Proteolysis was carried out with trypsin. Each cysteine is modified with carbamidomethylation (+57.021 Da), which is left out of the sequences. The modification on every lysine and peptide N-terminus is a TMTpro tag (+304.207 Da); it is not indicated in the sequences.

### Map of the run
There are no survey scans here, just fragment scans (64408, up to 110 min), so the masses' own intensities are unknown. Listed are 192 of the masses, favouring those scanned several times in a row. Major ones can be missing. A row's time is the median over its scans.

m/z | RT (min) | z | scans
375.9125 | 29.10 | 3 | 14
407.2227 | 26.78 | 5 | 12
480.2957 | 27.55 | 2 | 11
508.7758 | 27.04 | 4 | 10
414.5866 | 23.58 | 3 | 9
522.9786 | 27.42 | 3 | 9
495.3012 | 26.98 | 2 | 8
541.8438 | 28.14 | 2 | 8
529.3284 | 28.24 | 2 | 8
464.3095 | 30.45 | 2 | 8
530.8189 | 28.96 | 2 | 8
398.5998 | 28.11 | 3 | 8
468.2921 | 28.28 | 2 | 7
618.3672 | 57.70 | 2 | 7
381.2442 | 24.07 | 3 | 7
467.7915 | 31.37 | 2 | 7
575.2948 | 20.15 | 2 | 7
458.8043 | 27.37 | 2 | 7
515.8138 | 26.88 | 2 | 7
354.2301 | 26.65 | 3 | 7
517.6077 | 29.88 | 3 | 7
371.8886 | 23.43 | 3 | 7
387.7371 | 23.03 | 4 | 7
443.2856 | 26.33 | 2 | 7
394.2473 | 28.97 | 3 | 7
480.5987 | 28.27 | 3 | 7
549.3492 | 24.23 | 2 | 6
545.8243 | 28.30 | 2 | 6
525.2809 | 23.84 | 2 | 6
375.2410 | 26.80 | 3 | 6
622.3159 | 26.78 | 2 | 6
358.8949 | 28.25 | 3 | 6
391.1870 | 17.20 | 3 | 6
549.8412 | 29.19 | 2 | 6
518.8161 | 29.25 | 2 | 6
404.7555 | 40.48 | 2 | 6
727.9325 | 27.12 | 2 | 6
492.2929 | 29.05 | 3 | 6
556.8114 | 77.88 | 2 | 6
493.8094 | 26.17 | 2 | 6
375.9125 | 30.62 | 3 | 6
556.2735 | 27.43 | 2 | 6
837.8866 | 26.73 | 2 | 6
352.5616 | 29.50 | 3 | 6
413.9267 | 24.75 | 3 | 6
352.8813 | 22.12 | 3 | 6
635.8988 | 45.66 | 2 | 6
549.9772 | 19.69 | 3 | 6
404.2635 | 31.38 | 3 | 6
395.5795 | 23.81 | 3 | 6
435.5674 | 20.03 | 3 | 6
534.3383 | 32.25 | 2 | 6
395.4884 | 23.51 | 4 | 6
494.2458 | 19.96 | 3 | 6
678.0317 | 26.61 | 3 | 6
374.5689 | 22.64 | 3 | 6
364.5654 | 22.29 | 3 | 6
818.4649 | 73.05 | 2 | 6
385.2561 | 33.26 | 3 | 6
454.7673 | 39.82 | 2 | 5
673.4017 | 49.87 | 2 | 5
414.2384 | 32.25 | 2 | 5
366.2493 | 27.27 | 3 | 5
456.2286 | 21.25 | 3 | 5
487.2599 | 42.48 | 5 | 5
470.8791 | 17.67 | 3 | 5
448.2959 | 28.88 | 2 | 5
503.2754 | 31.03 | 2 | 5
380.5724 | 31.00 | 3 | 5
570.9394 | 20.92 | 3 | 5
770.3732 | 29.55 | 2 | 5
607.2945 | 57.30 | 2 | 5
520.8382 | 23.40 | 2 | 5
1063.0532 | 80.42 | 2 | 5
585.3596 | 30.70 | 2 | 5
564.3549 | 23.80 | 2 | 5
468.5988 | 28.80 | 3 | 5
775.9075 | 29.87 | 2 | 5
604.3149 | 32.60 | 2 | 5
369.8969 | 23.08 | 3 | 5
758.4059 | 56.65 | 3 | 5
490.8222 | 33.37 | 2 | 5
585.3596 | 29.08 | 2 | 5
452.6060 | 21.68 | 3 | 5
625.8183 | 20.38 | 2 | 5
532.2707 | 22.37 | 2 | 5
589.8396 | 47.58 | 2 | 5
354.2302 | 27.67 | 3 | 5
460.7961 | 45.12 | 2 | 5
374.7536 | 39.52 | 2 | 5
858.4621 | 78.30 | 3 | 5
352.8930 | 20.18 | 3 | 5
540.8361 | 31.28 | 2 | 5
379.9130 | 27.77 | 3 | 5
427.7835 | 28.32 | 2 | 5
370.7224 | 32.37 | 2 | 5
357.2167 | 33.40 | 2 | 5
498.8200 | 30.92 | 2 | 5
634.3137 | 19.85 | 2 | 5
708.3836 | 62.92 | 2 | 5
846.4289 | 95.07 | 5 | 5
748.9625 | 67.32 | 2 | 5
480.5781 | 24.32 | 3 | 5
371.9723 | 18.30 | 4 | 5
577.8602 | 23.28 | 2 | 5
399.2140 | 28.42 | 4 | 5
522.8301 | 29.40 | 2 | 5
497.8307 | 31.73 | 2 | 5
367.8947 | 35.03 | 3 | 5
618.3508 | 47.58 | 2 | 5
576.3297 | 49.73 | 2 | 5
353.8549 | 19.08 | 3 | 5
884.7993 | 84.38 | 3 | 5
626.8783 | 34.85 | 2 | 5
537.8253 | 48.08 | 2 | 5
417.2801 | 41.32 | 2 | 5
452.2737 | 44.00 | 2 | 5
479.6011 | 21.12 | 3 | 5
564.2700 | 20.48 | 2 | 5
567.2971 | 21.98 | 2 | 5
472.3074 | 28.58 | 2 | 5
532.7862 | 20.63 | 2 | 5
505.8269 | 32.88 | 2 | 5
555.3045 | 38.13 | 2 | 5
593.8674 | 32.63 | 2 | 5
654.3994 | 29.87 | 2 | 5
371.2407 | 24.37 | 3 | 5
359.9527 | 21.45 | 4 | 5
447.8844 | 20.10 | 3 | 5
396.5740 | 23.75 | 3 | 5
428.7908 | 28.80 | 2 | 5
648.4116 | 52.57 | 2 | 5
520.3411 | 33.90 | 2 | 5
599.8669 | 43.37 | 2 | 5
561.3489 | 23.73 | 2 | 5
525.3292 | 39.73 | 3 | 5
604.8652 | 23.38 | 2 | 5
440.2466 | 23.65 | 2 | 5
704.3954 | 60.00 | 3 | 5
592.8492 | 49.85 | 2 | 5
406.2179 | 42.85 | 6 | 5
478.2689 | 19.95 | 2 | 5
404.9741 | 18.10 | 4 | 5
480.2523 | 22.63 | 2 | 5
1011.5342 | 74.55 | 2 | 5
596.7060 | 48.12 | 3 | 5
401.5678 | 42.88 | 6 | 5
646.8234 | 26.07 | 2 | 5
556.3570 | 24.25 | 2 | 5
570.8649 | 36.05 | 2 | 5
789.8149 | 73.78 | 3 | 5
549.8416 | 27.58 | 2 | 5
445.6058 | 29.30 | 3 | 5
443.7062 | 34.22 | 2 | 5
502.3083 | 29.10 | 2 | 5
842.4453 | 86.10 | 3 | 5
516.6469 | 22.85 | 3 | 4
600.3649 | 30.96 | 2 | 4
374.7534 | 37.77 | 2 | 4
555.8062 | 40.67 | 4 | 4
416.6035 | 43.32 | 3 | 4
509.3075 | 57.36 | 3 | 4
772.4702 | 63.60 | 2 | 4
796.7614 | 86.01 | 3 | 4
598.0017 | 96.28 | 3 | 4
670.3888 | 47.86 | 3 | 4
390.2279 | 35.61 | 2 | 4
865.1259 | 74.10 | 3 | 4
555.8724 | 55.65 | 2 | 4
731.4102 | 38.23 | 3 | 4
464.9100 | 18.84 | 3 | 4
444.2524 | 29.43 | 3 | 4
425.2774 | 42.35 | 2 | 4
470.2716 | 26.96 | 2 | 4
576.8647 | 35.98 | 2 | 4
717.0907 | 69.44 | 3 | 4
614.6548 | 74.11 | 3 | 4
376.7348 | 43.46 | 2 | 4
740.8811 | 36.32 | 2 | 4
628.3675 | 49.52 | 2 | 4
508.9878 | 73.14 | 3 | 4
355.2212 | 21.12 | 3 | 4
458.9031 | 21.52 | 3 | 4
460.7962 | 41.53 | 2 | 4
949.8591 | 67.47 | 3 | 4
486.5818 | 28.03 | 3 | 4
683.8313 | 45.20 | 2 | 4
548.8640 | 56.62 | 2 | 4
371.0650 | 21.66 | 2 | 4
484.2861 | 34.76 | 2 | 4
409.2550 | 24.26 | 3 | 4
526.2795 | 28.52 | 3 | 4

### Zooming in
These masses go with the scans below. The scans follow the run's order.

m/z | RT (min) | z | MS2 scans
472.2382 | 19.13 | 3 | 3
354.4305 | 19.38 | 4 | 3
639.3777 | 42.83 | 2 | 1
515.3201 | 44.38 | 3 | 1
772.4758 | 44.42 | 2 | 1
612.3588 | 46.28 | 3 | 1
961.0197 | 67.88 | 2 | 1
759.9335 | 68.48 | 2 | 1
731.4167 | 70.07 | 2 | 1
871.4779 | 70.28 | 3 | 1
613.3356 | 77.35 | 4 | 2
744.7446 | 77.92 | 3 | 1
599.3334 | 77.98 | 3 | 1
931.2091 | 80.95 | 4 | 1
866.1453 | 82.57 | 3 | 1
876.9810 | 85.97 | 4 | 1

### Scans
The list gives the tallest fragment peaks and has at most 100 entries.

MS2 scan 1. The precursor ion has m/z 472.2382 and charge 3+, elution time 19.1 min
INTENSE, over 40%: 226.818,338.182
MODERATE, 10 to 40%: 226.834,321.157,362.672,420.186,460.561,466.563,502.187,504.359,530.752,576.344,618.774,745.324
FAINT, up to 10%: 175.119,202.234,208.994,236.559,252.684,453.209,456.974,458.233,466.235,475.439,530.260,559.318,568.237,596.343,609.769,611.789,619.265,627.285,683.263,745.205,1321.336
Top candidate: RDDRDDYR
Confidence: firm
Competing matches: none in contention
Interpreted peaks: 338.182: y2 | 420.186: y6++ | 502.187: internal DDRD | 530.752: b6-NH3++ | 466.563: prec-NH3+++ | 576.344: b2 | 362.672: y5++ | 321.157: y2-NH3 | 453.209: y3 | 466.235: prec-H2O+++ | 559.318: b2-NH3 | 530.260: b6-H2O++ | 568.237: y4 | 611.789: b7-H2O++ | 175.119: y1

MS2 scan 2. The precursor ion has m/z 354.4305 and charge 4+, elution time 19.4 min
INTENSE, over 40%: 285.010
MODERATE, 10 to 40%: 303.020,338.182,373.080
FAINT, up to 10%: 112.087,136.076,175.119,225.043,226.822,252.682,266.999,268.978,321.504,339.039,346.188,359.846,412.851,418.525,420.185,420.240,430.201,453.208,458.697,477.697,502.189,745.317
The same neutral mass as scan 1, at another charge and at about the same time. Shared peaks include scan 1's y1, y2, y3 and y6++.
Top candidate: RDDRDDYR
Confidence: firm
Competing matches: none in contention
Interpreted peaks: 338.182: y2 | 420.185: y6++ | 359.846: b6+++ | 175.119: y1 | 321.504: b5+++ | 346.188: b3++ | 477.697: y7++ | 136.076: Y immonium | 112.087: R-NH3 immonium | 453.208: y3

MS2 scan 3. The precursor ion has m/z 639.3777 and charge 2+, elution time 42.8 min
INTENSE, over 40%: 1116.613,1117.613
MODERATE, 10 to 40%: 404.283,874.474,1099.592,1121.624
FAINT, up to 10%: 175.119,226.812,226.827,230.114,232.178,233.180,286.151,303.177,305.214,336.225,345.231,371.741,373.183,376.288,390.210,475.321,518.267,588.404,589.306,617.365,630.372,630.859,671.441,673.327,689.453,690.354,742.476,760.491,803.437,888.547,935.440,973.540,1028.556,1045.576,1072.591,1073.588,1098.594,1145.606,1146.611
Top candidate: VAITAQSGAR
Confidence: firm
Competing matches: none in contention
Interpreted peaks: 874.474: y9 | 404.283: b1 | 475.321: b2 | 588.404: b3 | 376.288: a1 | 689.453: b4 | 803.437: y8 | 175.119: y1 | 690.354: y7 | 760.491: b5 | 630.372: prec-H2O++ | 888.547: b6 | 305.214: intact tag | 390.210: y4 | 373.183: y4-NH3 | 286.151: y3-NH3 | 589.306: y6 | 518.267: y5 | 671.441: b4-H2O | 303.177: y3 | 673.327: y7-NH3 | 742.476: b5-H2O | 630.859: prec-NH3++

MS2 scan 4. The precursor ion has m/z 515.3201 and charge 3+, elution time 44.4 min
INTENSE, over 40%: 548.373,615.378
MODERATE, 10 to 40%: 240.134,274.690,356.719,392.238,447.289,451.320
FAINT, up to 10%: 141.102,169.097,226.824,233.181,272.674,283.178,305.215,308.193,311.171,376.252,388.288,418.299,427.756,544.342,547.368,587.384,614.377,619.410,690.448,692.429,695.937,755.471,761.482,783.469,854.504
Top candidate: AAPAPAAAAPK
Confidence: firm
Competing matches: none in contention
Interpreted peaks: 615.378: b4 | 548.373: y2 | 451.320: y1 | 447.289: b2 | 274.690: y2++ | 240.134: internal APA | 169.097: internal AP | 376.252: b1 | 619.410: y3 | 783.469: b6 | 587.384: a4 | 311.171: internal APAA | 141.102: internal AP-CO | 305.215: intact tag | 690.448: y4 | 854.504: b7 | 544.342: b3 | 761.482: y5 | 755.471: a6

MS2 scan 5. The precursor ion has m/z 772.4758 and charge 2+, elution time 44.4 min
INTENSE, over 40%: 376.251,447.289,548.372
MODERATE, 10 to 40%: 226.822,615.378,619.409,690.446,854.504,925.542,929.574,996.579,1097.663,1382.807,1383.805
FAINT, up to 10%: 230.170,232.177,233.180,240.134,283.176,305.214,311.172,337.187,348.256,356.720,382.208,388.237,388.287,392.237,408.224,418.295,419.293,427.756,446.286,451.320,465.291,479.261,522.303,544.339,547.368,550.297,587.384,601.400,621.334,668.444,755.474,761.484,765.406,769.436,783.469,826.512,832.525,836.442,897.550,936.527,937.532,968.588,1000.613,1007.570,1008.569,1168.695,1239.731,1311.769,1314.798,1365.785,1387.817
Same neutral mass as scan 4, at another charge and at about the same time. Shared peaks include scan 4's b4, b6, b7, y1, y2, y3, y4 and y5.
Top candidate: AAPAPAAAAPK
Confidence: firm
Competing matches: none in contention
Interpreted peaks: 548.372: y2 | 447.289: b2 | 376.251: b1 | 615.378: b4 | 929.574: y7 | 996.579: b9 | 619.409: y3 | 1097.663: y9 | 925.542: b8 | 690.446: y4 | 854.504: b7 | 761.484: y5 | 451.320: y1 | 783.469: b6 | 587.384: a4 | 305.214: intact tag | 348.256: a1 | 382.208: internal PAAAA | 479.261: internal PAPAAA | 419.293: a2 | 311.172: internal APAA | 1168.695: y10 | 240.134: internal APA | 408.224: internal PAPAA | 544.339: b3 | 1000.613: y8 | 337.187: internal APAP | 465.291: y7++ | 832.525: y6 | 755.474: a6 | 968.588: a9 | 826.512: a7 | 601.400: y3-H2O | 897.550: a8

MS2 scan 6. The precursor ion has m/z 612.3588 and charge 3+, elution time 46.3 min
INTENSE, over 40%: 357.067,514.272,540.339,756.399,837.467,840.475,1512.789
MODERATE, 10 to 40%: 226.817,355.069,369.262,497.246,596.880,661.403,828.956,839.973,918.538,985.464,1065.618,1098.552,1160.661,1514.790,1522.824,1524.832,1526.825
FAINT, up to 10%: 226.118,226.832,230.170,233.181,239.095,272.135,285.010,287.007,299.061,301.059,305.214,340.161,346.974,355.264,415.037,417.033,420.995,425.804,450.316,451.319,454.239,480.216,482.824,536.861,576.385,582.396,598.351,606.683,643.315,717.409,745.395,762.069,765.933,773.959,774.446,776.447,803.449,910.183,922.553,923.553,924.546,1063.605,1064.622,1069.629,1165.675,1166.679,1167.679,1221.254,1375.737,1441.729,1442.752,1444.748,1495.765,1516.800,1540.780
Top candidate: KINDIEPQNR
Confidence: firm
Competing matches: none in contention
Interpreted peaks: 514.272: y4 | 756.399: y6 | 540.339: b4++ | 661.403: b6++ | 497.246: y4-NH3 | 1098.552: y9 | 369.262: b1++ | 596.880: b5++ | 985.464: y8 | 643.315: y5 | 606.683: prec-NH3+++ | 272.135: y2-NH3 | 340.161: internal PQN | 305.214: intact tag | 773.959: b8++ | 482.824: b3++ | 425.804: b2++

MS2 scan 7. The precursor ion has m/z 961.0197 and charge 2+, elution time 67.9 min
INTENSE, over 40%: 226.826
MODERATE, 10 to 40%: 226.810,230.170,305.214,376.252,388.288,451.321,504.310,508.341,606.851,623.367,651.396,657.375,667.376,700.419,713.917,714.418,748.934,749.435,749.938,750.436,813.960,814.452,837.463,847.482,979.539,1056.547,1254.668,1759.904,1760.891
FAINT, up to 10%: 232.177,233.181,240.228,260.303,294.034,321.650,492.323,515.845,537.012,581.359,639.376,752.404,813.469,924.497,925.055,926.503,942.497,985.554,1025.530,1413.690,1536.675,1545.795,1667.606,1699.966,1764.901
Top candidate: AQYFQNLEDGK
Confidence: firm
Competing matches: none in contention
Interpreted peaks: 451.321: y1 | 814.452: b4 | 508.341: y2 | 504.310: b2 | 847.482: y5-H2O | 305.214: intact tag | 1254.668: y8 | 1056.547: b6 | 623.367: y3 | 667.376: b3 | 376.252: b1 | 979.539: y6 | 752.404: y4 | 1413.690: b9 | 639.376: a3 | 1545.795: y10 | 924.497: b5-H2O | 942.497: b5

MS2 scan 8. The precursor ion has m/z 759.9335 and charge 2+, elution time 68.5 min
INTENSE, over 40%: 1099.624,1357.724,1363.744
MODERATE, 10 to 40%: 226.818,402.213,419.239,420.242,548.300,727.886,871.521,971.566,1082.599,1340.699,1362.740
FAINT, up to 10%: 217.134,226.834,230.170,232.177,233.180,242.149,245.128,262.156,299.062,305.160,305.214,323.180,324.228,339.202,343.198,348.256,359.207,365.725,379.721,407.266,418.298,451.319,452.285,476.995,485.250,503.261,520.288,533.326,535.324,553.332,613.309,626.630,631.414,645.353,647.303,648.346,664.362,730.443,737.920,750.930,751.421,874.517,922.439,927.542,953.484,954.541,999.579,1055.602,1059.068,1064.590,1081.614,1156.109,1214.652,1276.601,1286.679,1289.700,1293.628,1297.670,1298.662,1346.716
Top candidate: DQPILQTPFR
Confidence: firm
Competing matches: none in contention
Interpreted peaks: 1099.624: y9 | 420.242: b1 | 971.566: y8 | 548.300: b2 | 402.213: y3-NH3 | 871.521: b5 | 419.239: y3 | 999.579: b6 | 520.288: y4 | 1081.614: y9-H2O | 751.421: prec-NH3++ | 503.261: y4-NH3 | 648.346: y5 | 305.214: intact tag | 750.930: prec-H2O++ | 645.353: b3 | 305.160: y2-NH3 | 874.517: y7 | 245.128: internal PF | 553.332: internal PILQT | 452.285: internal QPIL | 324.228: internal PIL | 954.541: y8-NH3 | 217.134: internal PF-CO | 339.202: internal QPI | 343.198: internal LQT | 242.149: internal LQ

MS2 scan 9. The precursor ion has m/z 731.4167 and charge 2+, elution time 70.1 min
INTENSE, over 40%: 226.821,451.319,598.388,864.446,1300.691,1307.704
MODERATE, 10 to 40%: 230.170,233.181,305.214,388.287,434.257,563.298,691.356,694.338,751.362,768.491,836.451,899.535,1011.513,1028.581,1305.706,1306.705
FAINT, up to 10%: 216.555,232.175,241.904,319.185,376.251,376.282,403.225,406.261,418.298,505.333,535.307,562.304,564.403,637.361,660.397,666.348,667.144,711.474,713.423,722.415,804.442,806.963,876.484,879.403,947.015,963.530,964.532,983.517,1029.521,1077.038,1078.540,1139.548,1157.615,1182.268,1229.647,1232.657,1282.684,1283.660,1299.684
Top candidate: EEMGIFK
Confidence: firm
Competing matches: none in contention
Interpreted peaks: 451.319: y1 | 598.388: y2 | 864.446: b5 | 751.362: b4 | 563.298: b2 | 768.491: y4 | 1011.513: b6 | 434.257: b1 | 305.214: intact tag | 694.338: b3 | 899.535: y5 | 836.451: a5 | 1028.581: y6 | 711.474: y3 | 406.261: a1 | 666.348: a3 | 535.307: a2 | 722.415: prec-H2O++ | 983.517: a6

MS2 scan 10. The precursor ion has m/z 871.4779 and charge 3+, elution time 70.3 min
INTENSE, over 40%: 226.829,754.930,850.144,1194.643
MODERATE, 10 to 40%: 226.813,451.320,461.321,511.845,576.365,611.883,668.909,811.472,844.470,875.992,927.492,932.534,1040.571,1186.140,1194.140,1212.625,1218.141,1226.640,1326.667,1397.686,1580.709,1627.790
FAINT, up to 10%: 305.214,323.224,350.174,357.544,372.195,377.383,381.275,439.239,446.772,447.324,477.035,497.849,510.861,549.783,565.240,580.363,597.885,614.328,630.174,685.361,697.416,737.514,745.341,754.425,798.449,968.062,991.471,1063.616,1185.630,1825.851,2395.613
Top candidate: KALTEANGDIELAIENM[Oxidation]R
Confidence: firm
Competing matches: none in contention
Interpreted peaks: 850.144: prec-CH4SO+++ | 754.930: b9++ | 875.992: b11++ | 576.365: b5++ | 611.883: b6++ | 511.845: b4++ | 1040.571: y9-CH4SO | 461.321: b3++ | 1627.790: y15-CH4SO | 1212.625: y11-CH4SO | 932.534: b12++ | 811.472: b10++ | 1326.667: y12-CH4SO | 927.492: y8-CH4SO | 668.909: b7++ | 798.449: y7-CH4SO | 685.361: y6-CH4SO | 305.214: intact tag | 737.514: b1 | 614.328: y5-CH4SO | 697.416: b8++ | 565.240: y4 | 372.195: y3-CH4SO

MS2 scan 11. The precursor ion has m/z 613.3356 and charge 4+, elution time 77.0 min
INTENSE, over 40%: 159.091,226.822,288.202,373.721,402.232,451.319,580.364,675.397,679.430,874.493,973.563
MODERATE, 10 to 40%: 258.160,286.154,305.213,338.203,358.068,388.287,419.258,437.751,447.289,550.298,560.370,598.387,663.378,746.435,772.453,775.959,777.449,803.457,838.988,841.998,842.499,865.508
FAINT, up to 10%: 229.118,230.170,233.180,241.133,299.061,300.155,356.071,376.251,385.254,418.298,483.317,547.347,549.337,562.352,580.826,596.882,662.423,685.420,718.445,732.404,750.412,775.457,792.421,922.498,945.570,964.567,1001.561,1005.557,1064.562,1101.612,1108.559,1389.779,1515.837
Top candidate: NMISTAEGIEVTQSSFK
Confidence: good
Competing matches: none in contention
Interpreted peaks: 451.319: y1 | 550.298: b2 | 419.258: b1 | 598.387: y2 | 663.378: b3 | 305.213: intact tag | 772.453: y4 | 685.420: y3 | 732.404: b4-H2O | 750.412: b4 | 1001.561: y6 | 922.498: b6 | 1108.559: b8

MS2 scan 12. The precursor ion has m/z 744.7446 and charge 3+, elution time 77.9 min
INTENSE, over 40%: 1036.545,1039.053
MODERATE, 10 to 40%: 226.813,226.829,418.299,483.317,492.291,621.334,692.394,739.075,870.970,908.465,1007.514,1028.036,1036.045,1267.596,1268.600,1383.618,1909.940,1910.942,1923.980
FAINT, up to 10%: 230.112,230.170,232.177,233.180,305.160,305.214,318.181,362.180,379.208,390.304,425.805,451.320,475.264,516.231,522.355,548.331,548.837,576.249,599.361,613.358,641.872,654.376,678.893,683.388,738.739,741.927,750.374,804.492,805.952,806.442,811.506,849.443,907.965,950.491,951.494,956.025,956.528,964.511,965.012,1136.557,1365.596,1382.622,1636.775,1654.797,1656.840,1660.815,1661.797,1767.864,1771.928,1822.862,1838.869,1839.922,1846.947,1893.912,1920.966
Top candidate: IKDMEGTVEEIGFR
Confidence: firm
Competing matches: none in contention
Interpreted peaks: 1268.600: y11 iso1 | 483.317: b3++ | 1267.596: y11 | 1007.514: y9 | 492.291: y4 | 418.299: b1 | 692.394: b7++ | 621.334: y5 | 870.970: b10++ | 739.075: prec-NH3+++ | 908.465: y13++ iso1 | 1383.618: y12 iso1 | 806.442: b9++ | 305.214: intact tag | 907.965: y13++ | 390.304: a1 | 379.208: y3 | 1382.622: y12 | 1136.557: y10 | 741.927: b8++ | 613.358: b5++ | 548.837: b4++ | 738.739: prec-H2O+++ | 683.388: b7-H2O++ | 362.180: y3-NH3 | 956.528: b12++ iso1 | 750.374: y6 | 849.443: y7 | 425.805: b2++ | 641.872: b6++ | 951.494: y8 iso1 | 950.491: y8 | 475.264: y4-NH3 | 956.025: b12++ | 1365.596: y12-NH3 | 305.160: y2-NH3 | 318.181: internal IGF

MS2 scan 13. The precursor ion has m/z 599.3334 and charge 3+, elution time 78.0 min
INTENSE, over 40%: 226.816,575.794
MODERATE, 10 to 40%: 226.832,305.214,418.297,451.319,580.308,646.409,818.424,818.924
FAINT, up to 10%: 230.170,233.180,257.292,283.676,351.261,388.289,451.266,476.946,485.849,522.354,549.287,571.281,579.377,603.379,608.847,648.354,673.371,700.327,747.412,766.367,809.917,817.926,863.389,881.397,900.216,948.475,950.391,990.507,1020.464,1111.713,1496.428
Top candidate: LIDIRDADEYLR
Confidence: firm
Competing matches: none in contention
Interpreted peaks: 575.794: y9++ | 646.409: b3 | 580.308: y4 | 305.214: intact tag | 418.297: b1 | 881.397: y7 | 608.847: b8++ | 863.389: y7-H2O | 1020.464: y8-NH3 | 673.371: b9++ | 451.266: y3 | 766.367: y6

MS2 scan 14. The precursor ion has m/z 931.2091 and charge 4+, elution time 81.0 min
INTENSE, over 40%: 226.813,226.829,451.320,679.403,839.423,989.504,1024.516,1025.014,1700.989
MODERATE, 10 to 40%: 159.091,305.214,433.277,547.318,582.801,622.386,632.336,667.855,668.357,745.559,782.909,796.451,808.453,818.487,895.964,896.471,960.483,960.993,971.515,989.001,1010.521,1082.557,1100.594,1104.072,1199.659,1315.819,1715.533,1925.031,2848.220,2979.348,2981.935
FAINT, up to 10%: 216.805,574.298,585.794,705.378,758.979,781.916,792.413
Top candidate: FGSSISGSHVAIDDIEGAWNSSTQYEGGNK
Confidence: firm
Competing matches: none in contention
Interpreted peaks: 679.403: y4 | 1025.014: b18++ iso1 | 451.320: y1 | 839.423: b14++ | 989.504: b17++ iso1 | 1024.516: b18++ | 668.357: b11++ iso1 | 582.801: b9++ | 808.453: y5 | 632.336: b10++ | 960.993: b16++ iso1 | 989.001: b17++ | 896.471: b15++ iso1 | 971.515: y6 | 667.855: b11++ | 159.091: W immonium | 622.386: y3 | 960.483: b16++ | 895.964: b15++ | 1082.557: y7-NH3 | 796.451: b5 | 305.214: intact tag | 781.916: b13++

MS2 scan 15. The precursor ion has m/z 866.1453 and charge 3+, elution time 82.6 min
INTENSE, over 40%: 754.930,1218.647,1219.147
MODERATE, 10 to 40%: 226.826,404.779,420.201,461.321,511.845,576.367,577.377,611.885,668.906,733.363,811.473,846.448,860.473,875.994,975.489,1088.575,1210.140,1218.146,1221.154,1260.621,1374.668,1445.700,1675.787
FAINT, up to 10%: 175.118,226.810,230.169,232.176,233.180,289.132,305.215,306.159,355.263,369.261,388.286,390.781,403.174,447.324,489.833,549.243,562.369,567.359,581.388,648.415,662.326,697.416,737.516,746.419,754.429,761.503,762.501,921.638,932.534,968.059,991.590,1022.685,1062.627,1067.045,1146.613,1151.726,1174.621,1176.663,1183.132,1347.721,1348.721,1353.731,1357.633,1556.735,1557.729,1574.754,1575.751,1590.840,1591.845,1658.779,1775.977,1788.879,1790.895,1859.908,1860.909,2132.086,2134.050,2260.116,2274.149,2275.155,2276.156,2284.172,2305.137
Relative to scan 10, the neutral mass is about 16.00 Da lighter. Shared peaks include that scan's b5++, b6++, b7++, b8++, b9++, b10++, b11++ and b12++. Shifted by that mass: scan 10's y4 to 549.243.
Top candidate: KALTEANGDIELAIENMR
Confidence: firm
Competing matches: none in contention
Interpreted peaks: 754.930: b9++ | 576.367: b5++ | 1088.575: y9 | 846.448: y7 | 875.994: b11++ | 461.321: b3++ | 860.473: prec-NH3+++ | 975.489: y8 | 404.779: b2++ | 611.885: b6++ | 733.363: y6 | 668.906: b7++ | 1445.700: y13 | 420.201: y3 | 1260.621: y11 | 511.845: b4++ | 1374.668: y12 | 811.473: b10++ | 1675.787: y15 | 662.326: y5 | 1860.909: y17 iso1 | 369.261: b1++ | 549.243: y4 | 1575.751: y14 iso1 | 1859.908: y17 | 932.534: b12++ | 1574.754: y14 | 697.416: b8++ | 175.118: y1 | 1788.879: y16 | 968.059: b13++ | 746.419: b9-NH3++ | 737.516: b1 | 305.215: intact tag | 306.159: y2 | 1357.633: y12-NH3 | 403.174: y3-NH3 | 567.359: b5-H2O++ | 1151.726: b5 | 921.638: b3 | 1022.685: b4 | 289.132: y2-NH3 | 1658.779: y15-NH3 | 1557.729: y14-NH3 | 1556.735: y14-H2O

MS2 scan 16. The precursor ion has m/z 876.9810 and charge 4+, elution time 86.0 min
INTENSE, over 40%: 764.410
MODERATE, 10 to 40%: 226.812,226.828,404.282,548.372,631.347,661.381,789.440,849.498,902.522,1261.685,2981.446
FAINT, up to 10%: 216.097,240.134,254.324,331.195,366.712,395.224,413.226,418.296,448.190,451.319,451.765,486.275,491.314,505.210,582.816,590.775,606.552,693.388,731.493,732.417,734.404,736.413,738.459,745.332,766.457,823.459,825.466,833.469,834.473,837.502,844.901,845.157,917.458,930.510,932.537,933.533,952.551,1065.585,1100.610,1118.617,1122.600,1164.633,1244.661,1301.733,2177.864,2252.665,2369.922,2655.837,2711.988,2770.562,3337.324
Top candidate: IQDAGLSQISVTNSAINNLPPDVDLVITHR
Confidence: good
Competing matches: none in contention
Interpreted peaks: 1261.685: y11 | 789.440: b5 | 631.347: y11++ | 902.522: b6 | 661.381: b3 | 1164.633: y10 | 418.296: b1 | 952.551: y8 | 732.417: b4 | 738.459: y6 | 1244.661: y11-NH3 | 413.226: y3 | 582.816: y10++

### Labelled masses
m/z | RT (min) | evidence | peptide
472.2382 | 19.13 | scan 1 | RDDRDDYR
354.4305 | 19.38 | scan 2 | RDDRDDYR
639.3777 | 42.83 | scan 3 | VAITAQSGAR
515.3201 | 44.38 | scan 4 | AAPAPAAAAPK
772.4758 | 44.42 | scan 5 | AAPAPAAAAPK
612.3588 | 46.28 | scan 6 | KINDIEPQNR
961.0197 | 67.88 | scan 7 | AQYFQNLEDGK
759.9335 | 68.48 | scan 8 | DQPILQTPFR
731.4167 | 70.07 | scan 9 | EEMGIFK
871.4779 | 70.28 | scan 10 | KALTEANGDIELAIENM[Oxidation]R
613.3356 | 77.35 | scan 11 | NMISTAEGIEVTQSSFK
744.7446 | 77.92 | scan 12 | IKDMEGTVEEIGFR
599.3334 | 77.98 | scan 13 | LIDIRDADEYLR
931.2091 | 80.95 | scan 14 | FGSSISGSHVAIDDIEGAWNSSTQYEGGNK
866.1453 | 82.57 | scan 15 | KALTEANGDIELAIENMR
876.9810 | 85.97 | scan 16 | IQDAGLSQISVTNSAINNLPPDVDLVITHR